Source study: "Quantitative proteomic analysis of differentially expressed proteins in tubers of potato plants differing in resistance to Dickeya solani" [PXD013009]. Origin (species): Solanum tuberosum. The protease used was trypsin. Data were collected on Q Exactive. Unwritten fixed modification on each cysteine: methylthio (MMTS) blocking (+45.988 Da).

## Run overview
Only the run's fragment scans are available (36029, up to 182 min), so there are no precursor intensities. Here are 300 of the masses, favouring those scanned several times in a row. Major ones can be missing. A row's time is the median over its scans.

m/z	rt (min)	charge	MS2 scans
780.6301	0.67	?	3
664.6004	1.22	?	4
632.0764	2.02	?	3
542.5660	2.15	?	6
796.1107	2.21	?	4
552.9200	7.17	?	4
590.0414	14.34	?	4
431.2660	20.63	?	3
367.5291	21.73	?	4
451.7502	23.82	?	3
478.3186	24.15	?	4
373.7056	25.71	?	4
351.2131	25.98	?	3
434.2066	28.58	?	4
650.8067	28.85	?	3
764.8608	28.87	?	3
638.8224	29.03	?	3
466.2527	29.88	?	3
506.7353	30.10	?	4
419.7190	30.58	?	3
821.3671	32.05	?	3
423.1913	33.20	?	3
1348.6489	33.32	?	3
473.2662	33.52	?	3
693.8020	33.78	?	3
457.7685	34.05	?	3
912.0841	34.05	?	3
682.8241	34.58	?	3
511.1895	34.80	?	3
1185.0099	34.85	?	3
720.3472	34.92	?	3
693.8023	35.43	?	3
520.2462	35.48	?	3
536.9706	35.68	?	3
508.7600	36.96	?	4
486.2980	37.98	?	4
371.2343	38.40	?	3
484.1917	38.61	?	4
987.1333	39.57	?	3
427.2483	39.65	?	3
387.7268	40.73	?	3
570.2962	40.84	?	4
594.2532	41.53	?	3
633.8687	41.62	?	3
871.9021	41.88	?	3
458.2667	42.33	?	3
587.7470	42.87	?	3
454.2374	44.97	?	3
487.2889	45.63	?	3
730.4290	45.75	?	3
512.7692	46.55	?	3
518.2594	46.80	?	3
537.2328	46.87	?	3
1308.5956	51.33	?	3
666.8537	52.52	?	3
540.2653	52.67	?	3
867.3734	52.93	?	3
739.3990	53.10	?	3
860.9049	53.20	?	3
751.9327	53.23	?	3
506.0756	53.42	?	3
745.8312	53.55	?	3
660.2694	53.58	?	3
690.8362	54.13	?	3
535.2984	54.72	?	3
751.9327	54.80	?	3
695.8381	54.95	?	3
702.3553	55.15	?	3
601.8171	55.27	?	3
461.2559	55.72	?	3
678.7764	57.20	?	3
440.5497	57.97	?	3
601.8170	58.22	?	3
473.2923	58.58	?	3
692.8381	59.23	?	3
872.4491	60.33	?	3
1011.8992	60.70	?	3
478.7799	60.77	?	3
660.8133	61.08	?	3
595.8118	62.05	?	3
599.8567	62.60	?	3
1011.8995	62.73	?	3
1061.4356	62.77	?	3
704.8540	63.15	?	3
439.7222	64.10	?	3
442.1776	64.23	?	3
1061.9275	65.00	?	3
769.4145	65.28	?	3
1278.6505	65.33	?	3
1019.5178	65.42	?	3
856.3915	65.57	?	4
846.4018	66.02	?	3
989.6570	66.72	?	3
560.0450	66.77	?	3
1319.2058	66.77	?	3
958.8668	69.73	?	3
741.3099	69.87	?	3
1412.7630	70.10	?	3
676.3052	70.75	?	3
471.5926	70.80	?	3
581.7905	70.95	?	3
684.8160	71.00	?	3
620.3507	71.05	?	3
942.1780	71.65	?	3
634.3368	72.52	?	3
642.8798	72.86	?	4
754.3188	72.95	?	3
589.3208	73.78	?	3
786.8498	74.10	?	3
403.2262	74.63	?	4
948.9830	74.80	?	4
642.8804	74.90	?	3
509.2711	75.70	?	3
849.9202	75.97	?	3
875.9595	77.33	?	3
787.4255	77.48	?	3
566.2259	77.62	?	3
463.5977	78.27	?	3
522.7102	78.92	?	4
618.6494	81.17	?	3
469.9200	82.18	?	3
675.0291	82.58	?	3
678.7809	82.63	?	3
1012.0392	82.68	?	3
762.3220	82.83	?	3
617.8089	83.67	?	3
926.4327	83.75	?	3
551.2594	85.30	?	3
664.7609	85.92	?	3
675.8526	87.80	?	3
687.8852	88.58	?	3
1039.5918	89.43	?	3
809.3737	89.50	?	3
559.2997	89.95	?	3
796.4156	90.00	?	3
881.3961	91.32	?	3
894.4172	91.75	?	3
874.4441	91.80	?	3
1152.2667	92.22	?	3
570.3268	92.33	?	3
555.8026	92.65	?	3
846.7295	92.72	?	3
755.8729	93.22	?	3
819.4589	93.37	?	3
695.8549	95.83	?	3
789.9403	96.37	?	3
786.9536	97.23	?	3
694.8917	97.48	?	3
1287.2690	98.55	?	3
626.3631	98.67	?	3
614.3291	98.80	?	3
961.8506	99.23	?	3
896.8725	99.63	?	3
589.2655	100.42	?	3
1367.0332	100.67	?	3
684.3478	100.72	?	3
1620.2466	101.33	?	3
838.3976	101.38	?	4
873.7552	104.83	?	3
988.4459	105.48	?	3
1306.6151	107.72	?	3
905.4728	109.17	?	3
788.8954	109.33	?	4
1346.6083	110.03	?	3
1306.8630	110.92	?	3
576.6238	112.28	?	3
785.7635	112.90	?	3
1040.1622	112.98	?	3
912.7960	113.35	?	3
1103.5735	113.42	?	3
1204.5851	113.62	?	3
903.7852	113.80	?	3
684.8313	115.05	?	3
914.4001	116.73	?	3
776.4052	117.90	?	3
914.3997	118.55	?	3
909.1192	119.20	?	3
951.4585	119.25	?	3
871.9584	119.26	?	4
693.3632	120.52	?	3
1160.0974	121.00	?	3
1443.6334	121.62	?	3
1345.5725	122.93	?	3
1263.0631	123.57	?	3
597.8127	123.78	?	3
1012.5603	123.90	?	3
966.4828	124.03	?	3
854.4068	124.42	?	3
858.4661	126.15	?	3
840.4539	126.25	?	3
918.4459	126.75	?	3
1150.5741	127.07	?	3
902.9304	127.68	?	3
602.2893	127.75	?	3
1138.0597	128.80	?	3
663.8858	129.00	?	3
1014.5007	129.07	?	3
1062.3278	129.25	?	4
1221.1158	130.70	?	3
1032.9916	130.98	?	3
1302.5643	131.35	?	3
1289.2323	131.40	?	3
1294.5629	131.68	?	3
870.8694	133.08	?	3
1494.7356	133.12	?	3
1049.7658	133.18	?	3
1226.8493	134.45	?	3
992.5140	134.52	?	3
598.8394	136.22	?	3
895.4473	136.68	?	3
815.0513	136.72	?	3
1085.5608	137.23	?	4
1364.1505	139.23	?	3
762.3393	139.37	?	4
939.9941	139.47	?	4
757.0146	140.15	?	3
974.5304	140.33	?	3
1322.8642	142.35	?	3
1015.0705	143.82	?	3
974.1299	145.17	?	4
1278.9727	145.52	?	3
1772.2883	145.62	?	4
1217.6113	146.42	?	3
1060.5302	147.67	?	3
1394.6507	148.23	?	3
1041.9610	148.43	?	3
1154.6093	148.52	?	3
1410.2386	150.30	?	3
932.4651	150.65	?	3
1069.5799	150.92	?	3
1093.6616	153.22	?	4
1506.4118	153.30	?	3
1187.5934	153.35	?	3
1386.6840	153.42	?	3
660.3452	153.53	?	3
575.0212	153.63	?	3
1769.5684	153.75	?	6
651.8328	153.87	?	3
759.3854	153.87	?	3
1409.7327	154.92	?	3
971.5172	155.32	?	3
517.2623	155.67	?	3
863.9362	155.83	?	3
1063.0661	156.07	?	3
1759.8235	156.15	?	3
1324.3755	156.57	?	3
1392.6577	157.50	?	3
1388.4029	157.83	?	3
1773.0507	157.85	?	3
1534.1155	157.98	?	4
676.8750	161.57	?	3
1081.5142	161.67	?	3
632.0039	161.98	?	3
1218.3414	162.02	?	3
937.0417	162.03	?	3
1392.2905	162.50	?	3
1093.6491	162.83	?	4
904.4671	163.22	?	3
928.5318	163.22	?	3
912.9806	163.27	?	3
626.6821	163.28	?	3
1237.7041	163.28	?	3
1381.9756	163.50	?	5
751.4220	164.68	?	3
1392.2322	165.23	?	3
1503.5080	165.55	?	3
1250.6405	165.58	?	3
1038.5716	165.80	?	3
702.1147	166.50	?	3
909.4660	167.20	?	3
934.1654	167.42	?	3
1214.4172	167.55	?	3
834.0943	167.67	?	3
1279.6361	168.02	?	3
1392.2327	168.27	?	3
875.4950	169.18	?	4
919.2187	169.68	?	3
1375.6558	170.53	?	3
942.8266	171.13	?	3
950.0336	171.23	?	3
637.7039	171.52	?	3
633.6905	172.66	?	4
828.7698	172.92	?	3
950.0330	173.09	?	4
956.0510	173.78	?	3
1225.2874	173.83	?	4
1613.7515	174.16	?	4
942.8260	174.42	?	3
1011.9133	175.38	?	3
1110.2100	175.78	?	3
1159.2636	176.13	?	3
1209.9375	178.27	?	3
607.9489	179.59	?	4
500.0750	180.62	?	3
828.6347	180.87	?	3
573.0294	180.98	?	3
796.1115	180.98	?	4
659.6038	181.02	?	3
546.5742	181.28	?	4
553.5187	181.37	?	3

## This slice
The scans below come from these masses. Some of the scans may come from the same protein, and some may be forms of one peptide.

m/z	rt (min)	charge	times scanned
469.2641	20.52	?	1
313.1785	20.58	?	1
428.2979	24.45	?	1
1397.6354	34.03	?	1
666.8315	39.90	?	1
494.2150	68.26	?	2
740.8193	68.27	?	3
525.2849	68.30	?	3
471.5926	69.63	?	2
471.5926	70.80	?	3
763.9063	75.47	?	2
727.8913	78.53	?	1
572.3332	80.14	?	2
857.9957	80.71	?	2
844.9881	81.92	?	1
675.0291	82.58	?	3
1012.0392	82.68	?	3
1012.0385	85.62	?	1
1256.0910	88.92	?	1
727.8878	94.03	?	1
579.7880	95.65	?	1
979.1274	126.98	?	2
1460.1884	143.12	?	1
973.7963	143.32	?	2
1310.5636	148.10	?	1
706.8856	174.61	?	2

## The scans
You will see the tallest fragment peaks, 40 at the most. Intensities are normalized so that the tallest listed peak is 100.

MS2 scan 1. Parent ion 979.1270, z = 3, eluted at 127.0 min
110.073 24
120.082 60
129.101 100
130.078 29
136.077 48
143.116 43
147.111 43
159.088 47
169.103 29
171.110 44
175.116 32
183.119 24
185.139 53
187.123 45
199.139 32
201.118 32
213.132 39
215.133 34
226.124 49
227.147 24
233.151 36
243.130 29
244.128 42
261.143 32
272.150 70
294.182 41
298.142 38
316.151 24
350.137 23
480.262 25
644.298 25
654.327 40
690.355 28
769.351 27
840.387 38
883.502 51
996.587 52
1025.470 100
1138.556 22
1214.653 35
Interpretation: VGDYDASLGTM[Oxidation]LLETGGTIGQADSSWFK
How sure: 90%
From: Serine protease inhibitor 5 (Q41484)
Assignments: 120.082 imm(F); 129.101 a2+; 136.077 imm(Y); 147.111 y1+; 244.128 a3+; 294.182 y2+; 350.137 int YDA; 480.262 y3+; 654.327 y5+; 769.351 y6+; 840.387 y7+; 1025.470 y9+; 1138.556 y10+

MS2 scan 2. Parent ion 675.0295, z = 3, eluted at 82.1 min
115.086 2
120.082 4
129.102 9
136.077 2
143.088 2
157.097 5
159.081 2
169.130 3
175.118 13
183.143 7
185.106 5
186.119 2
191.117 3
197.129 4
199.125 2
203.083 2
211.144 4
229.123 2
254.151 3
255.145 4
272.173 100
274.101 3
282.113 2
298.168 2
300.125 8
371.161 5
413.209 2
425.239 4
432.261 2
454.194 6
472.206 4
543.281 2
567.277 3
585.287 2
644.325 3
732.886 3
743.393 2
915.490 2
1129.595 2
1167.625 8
Interpretation: LPSDATPVLDVTGKELDPR
How sure: 90%
From: Serine protease inhibitor 5 (Q41484)
Assignments: 175.118 y1+; 197.129 int PV; 211.144 b2+; 255.145 y2-NH3+; 272.173 y2+; 274.101 int SDA; 413.209 b4+; 425.239 int PVLD; 472.206 int PSDAT; 567.277 b6-H2O+; 585.287 b6+; 915.490 y8+; 1129.595 y10+

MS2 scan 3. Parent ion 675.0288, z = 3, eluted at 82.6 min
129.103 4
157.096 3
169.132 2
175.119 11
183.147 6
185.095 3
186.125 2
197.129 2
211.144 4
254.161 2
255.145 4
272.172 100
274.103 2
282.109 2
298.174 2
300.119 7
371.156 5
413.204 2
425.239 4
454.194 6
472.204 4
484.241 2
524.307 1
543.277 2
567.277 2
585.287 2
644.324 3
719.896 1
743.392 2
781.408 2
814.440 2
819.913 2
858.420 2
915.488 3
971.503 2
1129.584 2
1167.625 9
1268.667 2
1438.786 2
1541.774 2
The same precursor as scan 2. Shared peaks include scan 2's b2+, b4+, b6+, y1+, y2+, y8+ and y10+.
Interpretation: LPSDATPVLDVTGKELDPR
How sure: 99%
From: Serine protease inhibitor 5 (Q41484)
Assignments: 169.132 int PV-CO; 175.119 y1+; 183.147 a2+; 185.095 y3-H2O++; 186.125 int GK; 197.129 int PV; 211.144 b2+; 254.161 y2-H2O+; 255.145 y2-NH3+; 272.172 y2+; 274.103 int SDA; 282.109 int PSD-H2O; 298.174 b3+; 300.119 int PSD; 371.156 int PSDA; 413.204 b4+; 425.239 int PVLD; 472.204 int PSDAT; 484.241 b5+; 524.307 int PVLDV; 567.277 b6-H2O+; 585.287 b6+; 719.896 y13++; 781.408 b8+; 814.440 y7+; 915.488 y8+; 1129.584 y10+; 1438.786 y13+

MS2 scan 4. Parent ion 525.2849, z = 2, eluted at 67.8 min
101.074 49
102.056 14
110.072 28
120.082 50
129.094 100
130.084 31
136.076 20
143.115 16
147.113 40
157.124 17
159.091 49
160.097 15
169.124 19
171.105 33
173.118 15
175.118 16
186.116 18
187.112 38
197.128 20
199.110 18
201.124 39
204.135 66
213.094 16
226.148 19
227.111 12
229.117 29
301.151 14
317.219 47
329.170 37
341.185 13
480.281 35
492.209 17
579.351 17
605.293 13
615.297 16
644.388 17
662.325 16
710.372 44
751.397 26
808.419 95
Interpretation: GALGGDVYLGK
How sure: 99%
From: Serine protease inhibitor 5 (Q41484) (or a close relative)
Assignments: 130.084 y1-NH3+; 136.076 imm(Y); 147.113 y1+; 204.135 y2+; 317.219 y3+; 480.281 y4+; 579.351 y5+; 751.397 y7+; 808.419 y8+

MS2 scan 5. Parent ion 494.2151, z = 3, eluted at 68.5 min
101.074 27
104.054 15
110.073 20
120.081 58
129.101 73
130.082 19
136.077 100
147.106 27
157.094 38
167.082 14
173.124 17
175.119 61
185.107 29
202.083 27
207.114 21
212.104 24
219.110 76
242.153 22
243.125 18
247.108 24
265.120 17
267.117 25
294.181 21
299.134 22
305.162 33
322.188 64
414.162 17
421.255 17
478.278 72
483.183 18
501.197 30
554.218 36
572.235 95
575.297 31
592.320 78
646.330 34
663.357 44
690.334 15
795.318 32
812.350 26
Interpretation: SPNSDAPCANGVFR
How sure: 99%
From: Serine protease inhibitor 5 (Q41484)
Assignments: 120.081 imm(F); 157.094 a2+; 167.082 b2-H2O+; 175.119 y1+; 202.083 int NS; 212.104 int PN; 299.134 b3+; 305.162 y2-NH3+; 322.188 y2+; 414.162 int PNSD; 421.255 y3+; 478.278 y4+; 483.183 b5-H2O+; 501.197 b5+; 554.218 b6-H2O+; 572.235 b6+; 575.297 y5-NH3+; 592.320 y5+; 646.330 y6-NH3+; 663.357 y6+; 795.318 y7-NH3+; 812.350 y7+

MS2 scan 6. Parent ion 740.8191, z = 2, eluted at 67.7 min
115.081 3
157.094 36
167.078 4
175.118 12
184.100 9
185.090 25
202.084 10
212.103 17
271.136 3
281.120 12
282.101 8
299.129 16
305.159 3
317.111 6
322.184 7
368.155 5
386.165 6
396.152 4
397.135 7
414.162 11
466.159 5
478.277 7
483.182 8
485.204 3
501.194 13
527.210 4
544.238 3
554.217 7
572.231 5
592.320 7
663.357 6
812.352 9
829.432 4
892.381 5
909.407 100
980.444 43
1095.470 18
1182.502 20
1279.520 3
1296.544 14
The same neutral mass as scan 5, in a different charge state. Shared peaks include that scan's b5+, b6+, y1+, y2+, y4+, y5+, y6+ and y7+.
Interpretation: SPNSDAPCANGVFR
How sure: 99%
From: Serine protease inhibitor 5 (Q41484)
Assignments: 157.094 a2+; 175.118 y1+; 185.090 b2+; 202.084 int NS; 212.103 int PN; 271.136 a3+; 305.159 y2-NH3+; 317.111 int NSD; 322.184 y2+; 368.155 b4-H2O+; 386.165 b4+; 414.162 int PNSD; 478.277 y4+; 483.182 b5-H2O+; 501.194 b5+; 544.238 a6+; 554.217 b6-H2O+; 572.231 b6+; 592.320 y5+; 663.357 y6+; 812.352 y7+; 892.381 y8-NH3+; 909.407 y8+; 980.444 y9+; 1095.470 y10+; 1182.502 y11+; 1279.520 y12-NH3+; 1296.544 y12+

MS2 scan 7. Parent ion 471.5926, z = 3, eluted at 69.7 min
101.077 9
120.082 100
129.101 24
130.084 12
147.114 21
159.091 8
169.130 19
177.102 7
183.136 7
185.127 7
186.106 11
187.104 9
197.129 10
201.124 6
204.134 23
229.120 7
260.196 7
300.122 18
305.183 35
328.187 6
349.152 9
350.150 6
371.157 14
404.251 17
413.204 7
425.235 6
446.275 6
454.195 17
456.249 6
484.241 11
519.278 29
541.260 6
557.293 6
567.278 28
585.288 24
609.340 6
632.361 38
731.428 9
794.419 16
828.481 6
Compared with scan 3, this peptide measures about 610.31 Da lighter. Shared peaks include that scan's b4+, b5+ and b6+. Shifted by that mass: scan 3's y7+ to 204.134 (y2+ here), y8+ to 305.183 (y3+ here), y10+ to 519.278 (y5+ here), y13+ to 828.481 (y8+ here).
Interpretation: LPSDATPVLDVTGK
How sure: 99%
From: Serine protease inhibitor 5 (Q41484)
Assignments: 129.101 y1-H2O+; 147.114 y1+; 197.129 int PV; 201.124 int VT; 204.134 y2+; 229.120 int LD; 300.122 int PSD; 305.183 y3+; 328.187 int VLD; 371.157 int PSDA; 404.251 y4+; 413.204 b4+; 456.249 a5+; 484.241 b5+; 519.278 y5+; 557.293 a6+; 567.278 b6-H2O+; 585.288 b6+; 632.361 y6+; 731.428 y7+; 828.481 y8+

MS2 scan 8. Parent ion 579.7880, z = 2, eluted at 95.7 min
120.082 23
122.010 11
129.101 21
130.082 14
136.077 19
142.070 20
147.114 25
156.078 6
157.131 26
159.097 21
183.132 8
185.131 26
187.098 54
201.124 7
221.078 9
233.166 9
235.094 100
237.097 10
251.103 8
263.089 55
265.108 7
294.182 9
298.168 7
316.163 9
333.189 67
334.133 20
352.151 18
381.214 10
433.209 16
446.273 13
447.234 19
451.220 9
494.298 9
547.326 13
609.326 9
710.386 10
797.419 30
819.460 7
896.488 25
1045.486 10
Interpretation: LCVSYTIWK
How sure: 99%
From: Serine protease inhibitor 5 (Q41484) (or a close relative)
Assignments: 129.101 y1-H2O+; 136.077 imm(Y); 147.114 y1+; 235.094 a2+; 251.103 int SY; 263.089 b2+; 316.163 y2-NH3+; 333.189 y2+; 352.151 int SYT; 446.273 y3+; 451.220 int VSYT; 547.326 y4+; 710.386 y5+; 797.419 y6+; 896.488 y7+; 1045.486 y8+

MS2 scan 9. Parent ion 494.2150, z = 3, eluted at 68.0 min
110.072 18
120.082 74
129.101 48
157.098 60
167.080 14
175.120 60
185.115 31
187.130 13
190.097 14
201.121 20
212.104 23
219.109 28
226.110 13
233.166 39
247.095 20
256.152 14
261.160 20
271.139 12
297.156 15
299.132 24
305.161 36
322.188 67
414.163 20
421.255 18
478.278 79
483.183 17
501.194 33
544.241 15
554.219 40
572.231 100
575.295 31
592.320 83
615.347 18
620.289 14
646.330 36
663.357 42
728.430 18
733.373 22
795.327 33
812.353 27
The same precursor as scan 5. Recurring here: scan 5's b6+, y1+, y2+, y3+, y4+, y5+, y6+ and y7+.
Interpretation: SPNSDAPCANGVFR
How sure: 99%
From: Serine protease inhibitor 5 (Q41484)
Assignments: 120.082 imm(F); 157.098 a2+; 167.080 b2-H2O+; 175.120 y1+; 212.104 int PN; 271.139 a3+; 299.132 b3+; 305.161 y2-NH3+; 322.188 y2+; 414.163 int PNSD; 421.255 y3+; 478.278 y4+; 483.183 b5-H2O+; 501.194 b5+; 554.219 b6-H2O+; 572.231 b6+; 575.295 y5-NH3+; 592.320 y5+; 646.330 y6-NH3+; 663.357 y6+; 795.327 y7-NH3+; 812.353 y7+

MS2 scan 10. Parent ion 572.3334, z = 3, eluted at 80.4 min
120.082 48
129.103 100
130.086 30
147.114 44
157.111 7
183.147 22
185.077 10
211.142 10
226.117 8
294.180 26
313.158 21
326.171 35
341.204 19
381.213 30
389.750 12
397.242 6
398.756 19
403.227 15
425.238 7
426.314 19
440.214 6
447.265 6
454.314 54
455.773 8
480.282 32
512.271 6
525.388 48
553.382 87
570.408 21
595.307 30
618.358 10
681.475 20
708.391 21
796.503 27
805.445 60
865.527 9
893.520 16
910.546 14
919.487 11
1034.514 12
Interpretation: RLALVKDNPLDVSFK
How sure: 99%
From: Serine protease inhibitor 5 (Q41484)
Assignments: 120.082 imm(F); 129.103 y1-H2O+; 130.086 y1-NH3+; 147.114 y1+; 211.142 int PL; 294.180 y2+; 326.171 int PLD; 381.213 y3+; 389.750 b7-H2O++; 398.756 b7++; 403.227 y7++; 425.238 int PLDV; 440.214 int DNPL; 447.265 b8-NH3++; 454.314 b4+; 455.773 b8++; 480.282 y4+; 512.271 int PLDVS; 525.388 a5+; 553.382 b5+; 595.307 y5+; 618.358 b11++; 681.475 b6+; 708.391 y6+; 796.503 b7+; 805.445 y7+; 893.520 b8-NH3+; 910.546 b8+; 919.487 y8+; 1034.514 y9+

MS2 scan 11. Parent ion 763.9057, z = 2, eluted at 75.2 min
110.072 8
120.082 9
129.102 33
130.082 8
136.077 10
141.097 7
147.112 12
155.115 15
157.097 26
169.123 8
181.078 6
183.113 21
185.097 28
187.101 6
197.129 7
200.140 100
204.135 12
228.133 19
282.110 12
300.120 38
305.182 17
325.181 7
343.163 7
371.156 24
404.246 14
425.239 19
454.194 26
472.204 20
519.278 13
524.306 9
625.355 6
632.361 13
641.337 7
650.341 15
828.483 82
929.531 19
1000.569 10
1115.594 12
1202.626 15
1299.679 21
Relative to scan 7, the neutral mass is about 114.04 Da heavier. Recurring here: scan 7's y1+, y2+, y3+, y4+, y5+, y6+ and y8+.
Interpretation: NLPSDATPVLDVTGK
How sure: 99%
From: Serine protease inhibitor 5 (Q41484)
Assignments: 129.102 y1-H2O+; 147.112 y1+; 197.129 int PV; 200.140 a2+; 204.135 y2+; 228.133 b2+; 282.110 int PSD-H2O; 300.120 int PSD; 305.182 y3+; 371.156 int PSDA; 404.246 y4+; 425.239 int PVLD; 472.204 int PSDAT; 519.278 y5+; 524.306 int PVLDV; 625.355 int PVLDVT; 632.361 y6+; 641.337 y13-H2O++; 650.341 y13++; 828.483 y8+; 929.531 y9+; 1000.569 y10+; 1115.594 y11+; 1202.626 y12+; 1299.679 y13+

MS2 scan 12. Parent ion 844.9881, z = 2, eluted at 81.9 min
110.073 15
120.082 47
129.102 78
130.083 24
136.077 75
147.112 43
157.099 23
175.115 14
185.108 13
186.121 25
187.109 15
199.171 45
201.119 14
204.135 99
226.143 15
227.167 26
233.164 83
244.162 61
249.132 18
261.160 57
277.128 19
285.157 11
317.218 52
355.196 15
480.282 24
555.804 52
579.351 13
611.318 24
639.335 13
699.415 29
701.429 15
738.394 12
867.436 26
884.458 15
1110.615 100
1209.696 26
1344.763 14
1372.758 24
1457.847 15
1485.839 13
Against scan 4, the neutral mass is about 639.41 Da heavier. Shared peaks include that scan's y1+, y2+, y3+, y4+ and y5+.
Interpretation: IISIGRGALGGDVYLGK
How sure: 90%
From: Serine protease inhibitor 5 (Q41484) (or a close relative)
Assignments: 129.102 y1-H2O+; 136.077 imm(Y); 147.112 y1+; 187.109 y2-NH3+; 204.135 y2+; 317.218 y3+; 480.282 y4+; 579.351 y5+; 1209.696 b13+; 1344.763 a14+; 1372.758 b14+; 1457.847 a15+; 1485.839 b15+

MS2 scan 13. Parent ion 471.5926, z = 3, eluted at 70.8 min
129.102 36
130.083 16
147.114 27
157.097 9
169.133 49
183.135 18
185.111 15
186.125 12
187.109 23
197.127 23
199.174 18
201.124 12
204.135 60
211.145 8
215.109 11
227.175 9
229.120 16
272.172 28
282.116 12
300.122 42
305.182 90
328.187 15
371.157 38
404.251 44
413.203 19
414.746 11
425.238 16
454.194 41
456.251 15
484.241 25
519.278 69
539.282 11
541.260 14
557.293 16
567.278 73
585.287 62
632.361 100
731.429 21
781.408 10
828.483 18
The same precursor as scan 7. Shared peaks include that scan's y1+, y2+, y3+, y4+, y5+, y6+, y7+ and y8+.
Interpretation: LPSDATPVLDVTGK
How sure: 99%
From: Serine protease inhibitor 5 (Q41484)
Assignments: 129.102 y1-H2O+; 147.114 y1+; 169.133 int PV-CO; 186.125 y2-H2O+; 187.109 y2-NH3+; 197.127 int PV; 201.124 int VT; 204.135 y2+; 211.145 b2+; 229.120 int LD; 300.122 int PSD; 305.182 y3+; 328.187 int VLD; 371.157 int PSDA; 404.251 y4+; 413.203 b4+; 414.746 y8++; 425.238 int PVLD; 484.241 b5+; 519.278 y5+; 557.293 a6+; 567.278 b6-H2O+; 585.287 b6+; 632.361 y6+; 731.429 y7+; 781.408 b8+; 828.483 y8+

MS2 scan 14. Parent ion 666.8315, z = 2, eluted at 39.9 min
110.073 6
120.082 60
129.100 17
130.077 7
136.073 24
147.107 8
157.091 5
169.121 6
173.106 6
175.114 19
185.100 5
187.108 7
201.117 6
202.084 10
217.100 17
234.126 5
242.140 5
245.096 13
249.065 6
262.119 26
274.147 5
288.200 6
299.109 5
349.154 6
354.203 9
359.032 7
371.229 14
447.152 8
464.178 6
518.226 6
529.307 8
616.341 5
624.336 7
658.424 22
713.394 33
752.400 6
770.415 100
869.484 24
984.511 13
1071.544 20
Interpretation: FNSDVGPSGTPVR
How sure: 99%
From: Serine protease inhibitor 5 (Q41484)
Assignments: 120.082 imm(F); 202.084 int NS; 234.126 a2+; 245.096 b2-NH3+; 262.119 b2+; 349.154 b3+; 447.152 b4-NH3+; 464.178 b4+; 529.307 y5+; 616.341 y6+; 713.394 y7+; 752.400 y8-H2O+; 770.415 y8+; 869.484 y9+; 984.511 y10+; 1071.544 y11+

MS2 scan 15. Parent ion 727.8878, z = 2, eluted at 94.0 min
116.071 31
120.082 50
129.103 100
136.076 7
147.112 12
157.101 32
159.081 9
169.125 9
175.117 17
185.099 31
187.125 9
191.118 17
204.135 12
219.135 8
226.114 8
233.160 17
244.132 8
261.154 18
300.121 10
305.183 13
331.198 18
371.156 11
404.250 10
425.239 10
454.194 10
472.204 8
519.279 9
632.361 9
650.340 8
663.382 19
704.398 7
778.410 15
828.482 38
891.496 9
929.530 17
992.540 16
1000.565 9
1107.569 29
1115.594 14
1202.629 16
Relative to scan 7, the neutral mass is about 42.01 Da heavier. Shared peaks include that scan's y1+, y2+, y3+, y4+, y5+, y6+ and y8+.
Interpretation: [Acetyl]-LPSDATPVLDVTGK
How sure: 99%
From: Serine protease inhibitor 5 (Q41484)
Assignments: 129.103 y1-H2O+; 147.112 y1+; 204.135 y2+; 300.121 int PSD; 305.183 y3+; 371.156 int PSDA; 404.250 y4+; 425.239 int PVLD; 472.204 int PSDAT; 519.279 y5+; 632.361 y6+; 650.340 y13++; 828.482 y8+; 929.530 y9+; 1000.565 y10+; 1115.594 y11+; 1202.629 y12+

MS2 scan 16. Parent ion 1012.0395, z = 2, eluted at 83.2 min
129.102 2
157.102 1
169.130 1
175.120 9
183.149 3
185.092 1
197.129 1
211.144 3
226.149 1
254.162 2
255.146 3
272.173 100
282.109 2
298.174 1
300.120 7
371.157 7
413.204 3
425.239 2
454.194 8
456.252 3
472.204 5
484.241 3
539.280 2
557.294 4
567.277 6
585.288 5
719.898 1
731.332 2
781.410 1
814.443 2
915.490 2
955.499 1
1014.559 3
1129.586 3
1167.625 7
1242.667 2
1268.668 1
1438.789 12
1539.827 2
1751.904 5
The same neutral mass as scan 3, at another charge. Recurring here: scan 3's b8+, y1+, y2+, y7+, y8+, y10+, y13+ and y13++.
Interpretation: LPSDATPVLDVTGKELDPR
How sure: 99%
From: Serine protease inhibitor 5 (Q41484)
Assignments: 175.120 y1+; 183.149 a2+; 185.092 int PS; 197.129 int PV; 211.144 b2+; 254.162 y2-H2O+; 255.146 y2-NH3+; 272.173 y2+; 282.109 int PSD-H2O; 298.174 b3+; 300.120 int PSD; 371.157 int PSDA; 413.204 b4+; 425.239 int PVLD; 472.204 int PSDAT; 484.241 b5+; 557.294 a6+; 567.277 b6-H2O+; 585.288 b6+; 719.898 y13++; 781.410 b8+; 814.443 y7+; 915.490 y8+; 955.499 y18++; 1014.559 y9+; 1129.586 y10+; 1242.667 y11+; 1438.789 y13+; 1539.827 y14+; 1751.904 b17+

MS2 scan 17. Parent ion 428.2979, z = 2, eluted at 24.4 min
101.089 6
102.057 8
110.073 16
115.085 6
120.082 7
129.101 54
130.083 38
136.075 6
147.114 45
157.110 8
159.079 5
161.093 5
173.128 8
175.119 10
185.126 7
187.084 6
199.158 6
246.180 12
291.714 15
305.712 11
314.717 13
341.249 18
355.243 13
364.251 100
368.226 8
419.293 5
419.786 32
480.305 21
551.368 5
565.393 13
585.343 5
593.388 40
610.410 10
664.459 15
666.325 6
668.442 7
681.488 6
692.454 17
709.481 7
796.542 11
Interpretation: RRLALVK
How sure: 55%
From: Serine protease inhibitor 5 (Q41484), if the peptide is right
Assignments: 129.101 y1-H2O+; 147.114 y1+; 246.180 y2+; 305.712 b5++; 355.243 b6++; 419.293 prec-H2O++; 419.786 prec-NH3++; 480.305 b4-NH3+; 593.388 b5-NH3+; 610.410 b5+; 681.488 a6+; 692.454 b6-NH3+; 709.481 b6+

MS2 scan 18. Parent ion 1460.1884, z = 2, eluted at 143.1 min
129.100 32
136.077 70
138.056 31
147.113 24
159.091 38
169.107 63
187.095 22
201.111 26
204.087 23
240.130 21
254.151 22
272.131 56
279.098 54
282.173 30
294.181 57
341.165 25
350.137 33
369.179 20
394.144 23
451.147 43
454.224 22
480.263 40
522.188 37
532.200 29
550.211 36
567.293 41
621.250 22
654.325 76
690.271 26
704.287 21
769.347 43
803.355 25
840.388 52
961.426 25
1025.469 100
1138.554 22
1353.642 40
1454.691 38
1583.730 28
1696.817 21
Relative to scan 1, this peptide measures about 16.00 Da lighter. Shared peaks include that scan's y1+, y2+, y3+, y5+, y6+, y7+, y9+ and y10+.
Interpretation: VGDYDASLGTMLLETGGTIGQADSSWFK
How sure: 99%
From: Serine protease inhibitor 5 (Q41484)
Assignments: 129.100 a2+; 136.077 imm(Y); 147.113 y1+; 159.091 imm(W); 279.098 int DY; 294.181 y2+; 350.137 int YDA; 451.147 int GDYD; 480.263 y3+; 532.200 b5-H2O+; 550.211 b5+; 567.293 y4+; 621.250 b6+; 654.325 y5+; 690.271 b7-H2O+; 769.347 y6+; 803.355 b8-H2O+; 840.388 y7+; 961.426 b10-H2O+; 1025.469 y9+; 1138.554 y10+; 1353.642 y13+; 1454.691 y14+; 1583.730 y15+; 1696.817 y16+

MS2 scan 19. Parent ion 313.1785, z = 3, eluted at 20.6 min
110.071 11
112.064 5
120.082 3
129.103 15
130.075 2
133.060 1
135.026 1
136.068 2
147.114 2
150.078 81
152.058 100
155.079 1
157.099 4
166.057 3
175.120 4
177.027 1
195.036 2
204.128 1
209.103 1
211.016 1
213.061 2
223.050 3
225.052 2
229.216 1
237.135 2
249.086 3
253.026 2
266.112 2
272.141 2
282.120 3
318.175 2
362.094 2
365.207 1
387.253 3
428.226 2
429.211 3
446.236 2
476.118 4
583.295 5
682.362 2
Interpretation: VGVVHQNGK
How sure: 99%
From: Serine protease inhibitor 5 (Q41484)
Assignments: 110.071 imm(H); 129.103 a2+; 147.114 y1+; 157.099 b2+; 318.175 y3+; 428.226 y4-H2O+; 429.211 y4-NH3+; 446.236 y4+; 583.295 y5+; 682.362 y6+

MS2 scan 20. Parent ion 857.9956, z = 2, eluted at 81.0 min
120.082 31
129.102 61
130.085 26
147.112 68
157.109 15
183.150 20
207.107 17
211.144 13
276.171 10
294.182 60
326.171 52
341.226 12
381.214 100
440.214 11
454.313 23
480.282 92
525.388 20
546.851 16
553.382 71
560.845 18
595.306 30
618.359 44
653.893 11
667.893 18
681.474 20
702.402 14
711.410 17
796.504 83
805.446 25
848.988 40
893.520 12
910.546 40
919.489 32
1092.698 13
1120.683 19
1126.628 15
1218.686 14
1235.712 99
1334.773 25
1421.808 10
Same neutral mass as scan 10, at another charge. Recurring here: that scan's b11++, y1+, y2+, y3+, y4+, y5+, y7+ and y8+.
Interpretation: RLALVKDNPLDVSFK
How sure: 99%
From: Serine protease inhibitor 5 (Q41484)
Assignments: 120.082 imm(F); 129.102 y1-H2O+; 130.085 y1-NH3+; 147.112 y1+; 183.150 int PL-CO; 211.144 int PL; 276.171 y2-H2O+; 294.182 y2+; 326.171 int PLD; 341.226 b3+; 381.214 y3+; 440.214 int DNPL; 454.313 b4+; 480.282 y4+; 525.388 a5+; 553.382 b5+; 560.845 b10++; 595.306 y5+; 618.359 b11++; 667.893 b12++; 681.474 b6+; 702.402 b13-H2O++; 711.410 b13++; 796.504 b7+; 805.446 y7+; 848.988 prec-H2O++; 893.520 b8-NH3+; 910.546 b8+; 919.489 y8+; 1120.683 b10+; 1218.686 b11-NH3+; 1235.712 b11+; 1334.773 b12+; 1421.808 b13+

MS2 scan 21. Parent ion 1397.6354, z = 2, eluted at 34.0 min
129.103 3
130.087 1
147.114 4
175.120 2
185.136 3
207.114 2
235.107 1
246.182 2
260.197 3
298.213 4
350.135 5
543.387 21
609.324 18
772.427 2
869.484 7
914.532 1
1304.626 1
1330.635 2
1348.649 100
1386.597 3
Interpretation: SPNSDAPCANGVFRFNSDVGPSGTPVR
How sure: 60%
From: Serine protease inhibitor 5 (Q41484), if the peptide is right
Assignments: 175.120 y1+; 869.484 y9+

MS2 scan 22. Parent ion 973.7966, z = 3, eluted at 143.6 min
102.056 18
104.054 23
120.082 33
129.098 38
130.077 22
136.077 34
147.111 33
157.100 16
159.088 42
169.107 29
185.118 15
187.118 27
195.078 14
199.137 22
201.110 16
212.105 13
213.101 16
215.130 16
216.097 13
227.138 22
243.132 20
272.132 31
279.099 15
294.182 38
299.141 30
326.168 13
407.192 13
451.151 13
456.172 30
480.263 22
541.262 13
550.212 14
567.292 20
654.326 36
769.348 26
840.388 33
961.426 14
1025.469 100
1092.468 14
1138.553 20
The same neutral mass as scan 18, in a different charge state and at about the same time. The peaks in common include that scan's y2+, y3+, y4+, y5+, y6+, y7+, y9+ and y10+.
Interpretation: VGDYDASLGTMLLETGGTIGQADSSWFK
How sure: 90%
From: Serine protease inhibitor 5 (Q41484)
Assignments: 102.056 imm(E); 104.054 imm(M); 120.082 imm(F); 136.077 imm(Y); 147.111 y1+; 216.097 int TGG; 243.132 int LE; 279.099 int DY; 294.182 y2+; 480.263 y3+; 550.212 b5+; 567.292 y4+; 654.326 y5+; 769.348 y6+; 840.388 y7+; 961.426 b10-H2O+; 1025.469 y9+; 1092.468 b11-H2O+; 1138.553 y10+

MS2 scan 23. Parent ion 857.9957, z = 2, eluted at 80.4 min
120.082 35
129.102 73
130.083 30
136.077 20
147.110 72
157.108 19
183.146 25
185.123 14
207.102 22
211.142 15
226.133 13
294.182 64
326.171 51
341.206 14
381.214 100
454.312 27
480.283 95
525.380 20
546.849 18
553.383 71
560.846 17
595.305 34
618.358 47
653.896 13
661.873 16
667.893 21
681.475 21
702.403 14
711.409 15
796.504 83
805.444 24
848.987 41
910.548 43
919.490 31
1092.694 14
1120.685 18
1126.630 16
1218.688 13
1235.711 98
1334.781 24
The same precursor as scan 20. The peaks in common include scan 20's b12++, b13++, y2+, y3+, y4+, y5+, y7+ and y8+.
Interpretation: RLALVKDNPLDVSFK
How sure: 99%
From: Serine protease inhibitor 5 (Q41484)
Assignments: 120.082 imm(F); 129.102 y1-H2O+; 211.142 int PL; 294.182 y2+; 326.171 int PLD; 381.214 y3+; 454.312 b4+; 480.283 y4+; 553.383 b5+; 560.846 b10++; 595.305 y5+; 618.358 b11++; 667.893 b12++; 681.475 b6+; 702.403 b13-H2O++; 711.409 b13++; 796.504 b7+; 805.444 y7+; 848.987 prec-H2O++; 910.548 b8+; 919.490 y8+; 1092.694 a10+; 1120.685 b10+; 1218.688 b11-NH3+; 1235.711 b11+; 1334.781 b12+

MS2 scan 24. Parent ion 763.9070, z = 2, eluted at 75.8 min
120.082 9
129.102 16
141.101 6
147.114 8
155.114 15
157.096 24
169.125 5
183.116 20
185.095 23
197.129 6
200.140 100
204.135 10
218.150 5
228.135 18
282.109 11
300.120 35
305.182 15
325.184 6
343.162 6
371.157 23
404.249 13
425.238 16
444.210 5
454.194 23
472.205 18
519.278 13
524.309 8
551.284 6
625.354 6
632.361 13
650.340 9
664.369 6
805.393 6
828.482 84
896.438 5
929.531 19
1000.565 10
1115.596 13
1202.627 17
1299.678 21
The same precursor as scan 11. The peaks in common include scan 11's y6+, y8+, y9+, y10+, y11+, y12+, y13+ and y13++.
Interpretation: NLPSDATPVLDVTGK
How sure: 99%
From: Serine protease inhibitor 5 (Q41484)
Assignments: 129.102 y1-H2O+; 147.114 y1+; 197.129 int PV; 200.140 a2+; 204.135 y2+; 228.135 b2+; 282.109 int PSD-H2O; 300.120 int PSD; 305.182 y3+; 325.184 b3+; 371.157 int PSDA; 404.249 y4+; 425.238 int PVLD; 472.205 int PSDAT; 519.278 y5+; 524.309 int PVLDV; 625.354 int PVLDVT; 632.361 y6+; 650.340 y13++; 828.482 y8+; 929.531 y9+; 1000.565 y10+; 1115.596 y11+; 1202.627 y12+; 1299.678 y13+

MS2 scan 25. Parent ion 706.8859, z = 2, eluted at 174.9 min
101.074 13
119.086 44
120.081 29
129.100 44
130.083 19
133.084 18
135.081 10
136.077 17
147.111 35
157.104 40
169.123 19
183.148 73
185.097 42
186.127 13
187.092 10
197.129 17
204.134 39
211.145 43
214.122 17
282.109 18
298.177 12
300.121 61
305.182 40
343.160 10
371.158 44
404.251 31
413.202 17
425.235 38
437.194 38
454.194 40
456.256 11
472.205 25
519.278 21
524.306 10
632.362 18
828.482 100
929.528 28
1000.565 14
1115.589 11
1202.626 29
The same neutral mass as scan 7, at another charge, but 105 min later. The peaks in common include that scan's b4+, y1+, y2+, y3+, y4+, y5+, y6+ and y8+.
Interpretation: LPSDATPVLDVTGK
How sure: 99%
From: Serine protease inhibitor 5 (Q41484)
Assignments: 147.111 y1+; 183.148 a2+; 197.129 int PV; 204.134 y2+; 211.145 b2+; 282.109 int PSD-H2O; 298.177 b3+; 300.121 int PSD; 305.182 y3+; 371.158 int PSDA; 404.251 y4+; 413.202 b4+; 472.205 int PSDAT; 519.278 y5+; 524.306 int PVLDV; 632.362 y6+; 828.482 y8+; 929.528 y9+; 1000.565 y10+; 1115.589 y11+; 1202.626 y12+

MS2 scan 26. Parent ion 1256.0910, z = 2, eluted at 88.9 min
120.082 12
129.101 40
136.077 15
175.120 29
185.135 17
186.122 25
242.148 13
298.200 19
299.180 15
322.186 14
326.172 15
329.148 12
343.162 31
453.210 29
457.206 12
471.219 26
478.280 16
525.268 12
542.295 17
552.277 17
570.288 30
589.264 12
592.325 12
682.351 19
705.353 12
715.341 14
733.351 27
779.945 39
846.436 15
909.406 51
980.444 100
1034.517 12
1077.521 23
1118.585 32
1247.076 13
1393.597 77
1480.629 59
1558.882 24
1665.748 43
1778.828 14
Compared with scan 6, the neutral mass is about 1030.54 Da heavier. Recurring here: scan 6's y1+, y2+, y4+, y5+, y8+ and y9+.
Interpretation: GALGGDVYLGKSPNSDAPCANGVFR
How sure: 99%
From: Serine protease inhibitor 5 (Q41484)
Assignments: 120.082 imm(F); 136.077 imm(Y); 175.120 y1+; 186.122 int GK; 242.148 b3+; 322.186 y2+; 329.148 int GGDV; 343.162 int LGGD; 453.210 b6-H2O+; 471.219 b6+; 478.280 y4+; 542.295 a7+; 552.277 b7-H2O+; 570.288 b7+; 592.325 y5+; 705.353 a8+; 715.341 b8-H2O+; 733.351 b8+; 846.436 b9+; 909.406 y8+; 980.444 y9+; 1118.585 b12+; 1247.076 prec-H2O++; 1393.597 y13+; 1480.629 y14+; 1665.748 y16+; 1778.828 y17+

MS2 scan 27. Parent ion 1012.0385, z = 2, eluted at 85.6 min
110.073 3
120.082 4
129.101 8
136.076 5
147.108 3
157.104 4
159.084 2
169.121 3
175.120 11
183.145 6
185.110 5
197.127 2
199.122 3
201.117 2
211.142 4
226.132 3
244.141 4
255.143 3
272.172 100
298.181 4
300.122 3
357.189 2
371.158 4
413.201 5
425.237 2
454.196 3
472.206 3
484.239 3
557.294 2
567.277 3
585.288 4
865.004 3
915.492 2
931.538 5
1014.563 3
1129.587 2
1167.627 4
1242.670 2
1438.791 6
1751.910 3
Same precursor as scan 16, but 2 min later. Recurring here: scan 16's b17+, y1+, y2+, y8+, y9+, y10+, y11+ and y13+.
Interpretation: LPSDATPVLDVTGKELDPR
How sure: 99%
From: Serine protease inhibitor 5 (Q41484)
Assignments: 175.120 y1+; 197.127 int PV; 211.142 b2+; 255.143 y2-NH3+; 272.172 y2+; 298.181 b3+; 300.122 int PSD; 371.158 int PSDA; 413.201 b4+; 425.237 int PVLD; 472.206 int PSDAT; 484.239 b5+; 557.294 a6+; 567.277 b6-H2O+; 585.288 b6+; 915.492 y8+; 1014.563 y9+; 1129.587 y10+; 1242.670 y11+; 1438.791 y13+; 1751.910 b17+

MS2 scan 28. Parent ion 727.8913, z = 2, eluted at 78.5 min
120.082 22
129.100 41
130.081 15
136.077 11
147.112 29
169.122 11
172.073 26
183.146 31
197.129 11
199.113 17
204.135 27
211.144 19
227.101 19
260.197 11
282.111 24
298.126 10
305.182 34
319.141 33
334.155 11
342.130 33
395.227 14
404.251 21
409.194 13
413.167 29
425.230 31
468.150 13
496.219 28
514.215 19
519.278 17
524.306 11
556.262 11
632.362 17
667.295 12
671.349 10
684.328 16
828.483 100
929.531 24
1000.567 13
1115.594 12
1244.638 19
The same precursor as scan 15, but 16 min earlier. The peaks in common include that scan's y3+, y4+, y5+, y6+, y8+, y9+, y10+ and y11+.
Interpretation: [Acetyl]-LPSDATPVLDVTGK
How sure: 99%
From: Serine protease inhibitor 5 (Q41484)
Assignments: 147.112 y1+; 204.135 y2+; 305.182 y3+; 404.251 y4+; 519.278 y5+; 524.306 int PVLDV; 632.362 y6+; 828.483 y8+; 929.531 y9+; 1000.567 y10+; 1115.594 y11+

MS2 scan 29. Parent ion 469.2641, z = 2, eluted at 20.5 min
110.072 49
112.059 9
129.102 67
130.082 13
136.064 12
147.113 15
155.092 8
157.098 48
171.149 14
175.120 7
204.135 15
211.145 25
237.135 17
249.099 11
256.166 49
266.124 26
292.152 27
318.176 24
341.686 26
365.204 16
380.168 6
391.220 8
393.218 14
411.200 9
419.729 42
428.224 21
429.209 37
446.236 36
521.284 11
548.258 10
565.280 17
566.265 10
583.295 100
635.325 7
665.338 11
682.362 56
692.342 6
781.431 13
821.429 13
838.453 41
Same neutral mass as scan 19, in a different charge state and at about the same time. Shared peaks include scan 19's b2+, y1+, y3+, y4+, y5+ and y6+.
Interpretation: VGVVHQNGK
How sure: 99%
From: Serine protease inhibitor 5 (Q41484)
Assignments: 110.072 imm(H); 129.102 a2+; 147.113 y1+; 157.098 b2+; 204.135 y2+; 237.135 int VH; 256.166 b3+; 266.124 int HQ; 292.152 y5++; 318.176 y3+; 341.686 y6++; 380.168 int HQN; 391.220 y7++; 419.729 y8++; 428.224 y4-H2O+; 429.209 y4-NH3+; 446.236 y4+; 566.265 y5-NH3+; 583.295 y5+; 665.338 y6-NH3+; 682.362 y6+; 781.431 y7+; 821.429 y8-NH3+; 838.453 y8+

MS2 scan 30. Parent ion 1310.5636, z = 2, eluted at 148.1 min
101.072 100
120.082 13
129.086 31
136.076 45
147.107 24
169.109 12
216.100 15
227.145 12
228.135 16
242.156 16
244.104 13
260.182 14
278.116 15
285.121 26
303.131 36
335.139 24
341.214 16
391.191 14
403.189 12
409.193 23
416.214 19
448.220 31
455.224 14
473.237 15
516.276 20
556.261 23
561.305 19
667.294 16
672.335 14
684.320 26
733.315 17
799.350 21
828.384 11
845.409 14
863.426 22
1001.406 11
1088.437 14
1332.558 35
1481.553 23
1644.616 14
Interpretation: SSQLGYNLLYCPFSSDDQFCLK
How sure: 99%
From: Serine protease inhibitor 5 (Q41484)
Assignments: 101.072 imm(Q); 120.082 imm(F); 136.076 imm(Y); 228.135 int NL; 285.121 b3-H2O+; 303.131 b3+; 409.193 y3+; 416.214 b4+; 448.220 int LGYN; 455.224 b5-H2O+; 473.237 b5+; 556.261 y4+; 667.294 y5-NH3+; 684.320 y5+; 733.315 b7-NH3+; 799.350 y6+; 845.409 b8-H2O+; 863.426 b8+; 1001.406 y8+; 1088.437 y9+; 1332.558 y11+; 1481.553 y12+; 1644.616 y13+

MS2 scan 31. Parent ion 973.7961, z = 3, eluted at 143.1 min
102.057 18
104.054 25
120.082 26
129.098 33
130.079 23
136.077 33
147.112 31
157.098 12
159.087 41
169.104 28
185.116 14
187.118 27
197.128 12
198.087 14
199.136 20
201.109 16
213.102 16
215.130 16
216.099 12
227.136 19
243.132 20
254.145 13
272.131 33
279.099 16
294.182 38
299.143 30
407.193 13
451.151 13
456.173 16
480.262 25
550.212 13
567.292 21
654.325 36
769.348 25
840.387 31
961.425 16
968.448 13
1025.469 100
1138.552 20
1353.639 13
The same precursor as scan 22. Recurring here: that scan's y2+, y3+, y4+, y5+, y6+, y7+, y9+ and y10+.
Interpretation: VGDYDASLGTMLLETGGTIGQADSSWFK
How sure: 90%
From: Serine protease inhibitor 5 (Q41484)
Assignments: 104.054 imm(M); 120.082 imm(F); 136.077 imm(Y); 147.112 y1+; 157.098 b2+; 198.087 int TGG-H2O; 216.099 int TGG; 243.132 int LE; 279.099 int DY; 294.182 y2+; 480.262 y3+; 550.212 b5+; 567.292 y4+; 654.325 y5+; 769.348 y6+; 840.387 y7+; 961.425 b10-H2O+; 968.448 y8+; 1025.469 y9+; 1138.552 y10+; 1353.639 y13+

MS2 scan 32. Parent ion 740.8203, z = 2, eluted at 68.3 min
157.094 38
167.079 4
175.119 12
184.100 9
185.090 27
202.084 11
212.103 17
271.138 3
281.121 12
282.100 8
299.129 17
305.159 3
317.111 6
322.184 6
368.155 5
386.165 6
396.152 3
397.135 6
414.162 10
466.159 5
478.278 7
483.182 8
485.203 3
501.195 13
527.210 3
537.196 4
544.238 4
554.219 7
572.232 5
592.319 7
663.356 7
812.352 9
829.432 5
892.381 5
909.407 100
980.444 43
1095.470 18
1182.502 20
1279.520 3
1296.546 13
The same precursor as scan 6. The peaks in common include that scan's y5+, y6+, y7+, y8+, y9+, y10+, y11+ and y12+.
Interpretation: SPNSDAPCANGVFR
How sure: 99%
From: Serine protease inhibitor 5 (Q41484)
Assignments: 157.094 a2+; 167.079 b2-H2O+; 175.119 y1+; 185.090 b2+; 202.084 int NS; 212.103 int PN; 271.138 a3+; 281.121 b3-H2O+; 305.159 y2-NH3+; 317.111 int NSD; 322.184 y2+; 368.155 b4-H2O+; 386.165 b4+; 414.162 int PNSD; 478.278 y4+; 483.182 b5-H2O+; 501.195 b5+; 544.238 a6+; 554.219 b6-H2O+; 572.232 b6+; 592.319 y5+; 663.356 y6+; 812.352 y7+; 892.381 y8-NH3+; 909.407 y8+; 980.444 y9+; 1095.470 y10+; 1182.502 y11+; 1279.520 y12-NH3+; 1296.546 y12+

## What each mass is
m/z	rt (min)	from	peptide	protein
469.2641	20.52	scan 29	VGVVHQNGK	Serine protease inhibitor 5 (Q41484)
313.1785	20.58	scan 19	VGVVHQNGK	Serine protease inhibitor 5 (Q41484)
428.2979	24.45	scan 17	RRLALVK (uncertain)	Serine protease inhibitor 5 (Q41484), if the peptide is right
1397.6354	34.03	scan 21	SPNSDAPCANGVFRFNSDVGPSGTPVR (uncertain)	Serine protease inhibitor 5 (Q41484), if the peptide is right
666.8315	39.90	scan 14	FNSDVGPSGTPVR	Serine protease inhibitor 5 (Q41484)
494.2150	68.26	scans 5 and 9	SPNSDAPCANGVFR	Serine protease inhibitor 5 (Q41484)
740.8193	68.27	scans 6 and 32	SPNSDAPCANGVFR	Serine protease inhibitor 5 (Q41484)
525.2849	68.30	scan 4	GALGGDVYLGK	Serine protease inhibitor 5 (Q41484) (or a close relative)
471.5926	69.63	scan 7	LPSDATPVLDVTGK	Serine protease inhibitor 5 (Q41484)
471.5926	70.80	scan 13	LPSDATPVLDVTGK	Serine protease inhibitor 5 (Q41484)
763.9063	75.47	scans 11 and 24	NLPSDATPVLDVTGK	Serine protease inhibitor 5 (Q41484)
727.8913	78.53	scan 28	[Acetyl]-LPSDATPVLDVTGK	Serine protease inhibitor 5 (Q41484)
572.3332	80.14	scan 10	RLALVKDNPLDVSFK	Serine protease inhibitor 5 (Q41484)
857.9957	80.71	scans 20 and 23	RLALVKDNPLDVSFK	Serine protease inhibitor 5 (Q41484)
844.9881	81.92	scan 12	IISIGRGALGGDVYLGK	Serine protease inhibitor 5 (Q41484) (or a close relative)
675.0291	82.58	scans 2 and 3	LPSDATPVLDVTGKELDPR	Serine protease inhibitor 5 (Q41484)
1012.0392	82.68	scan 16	LPSDATPVLDVTGKELDPR	Serine protease inhibitor 5 (Q41484)
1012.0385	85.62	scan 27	LPSDATPVLDVTGKELDPR	Serine protease inhibitor 5 (Q41484)
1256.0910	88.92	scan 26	GALGGDVYLGKSPNSDAPCANGVFR	Serine protease inhibitor 5 (Q41484)
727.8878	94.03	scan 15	[Acetyl]-LPSDATPVLDVTGK	Serine protease inhibitor 5 (Q41484)
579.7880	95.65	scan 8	LCVSYTIWK	Serine protease inhibitor 5 (Q41484) (or a close relative)
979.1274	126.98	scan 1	VGDYDASLGTM[Oxidation]LLETGGTIGQADSSWFK	Serine protease inhibitor 5 (Q41484)
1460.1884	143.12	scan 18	VGDYDASLGTMLLETGGTIGQADSSWFK	Serine protease inhibitor 5 (Q41484)
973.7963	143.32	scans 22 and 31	VGDYDASLGTMLLETGGTIGQADSSWFK	Serine protease inhibitor 5 (Q41484)
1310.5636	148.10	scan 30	SSQLGYNLLYCPFSSDDQFCLK	Serine protease inhibitor 5 (Q41484)
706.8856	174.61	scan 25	LPSDATPVLDVTGK	Serine protease inhibitor 5 (Q41484)

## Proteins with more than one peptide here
- Scans 1, 2, 3, 4, 5, 6, 7, 8, 9, 10, 11, 12, 13, 14, 15, 16, 18, 19, 20, 22, 23, 24, 25, 26, 27, 28, 29, 30, 31 and 32: 13 peptides of Serine protease inhibitor 5 (Q41484). These scans cover residues 28-47, 52-95, 124-160, 164-194 and 196-210 of its 213 residues. 3 of the peptides could also come from a close relative. Scans 17 and 21 may belong here too.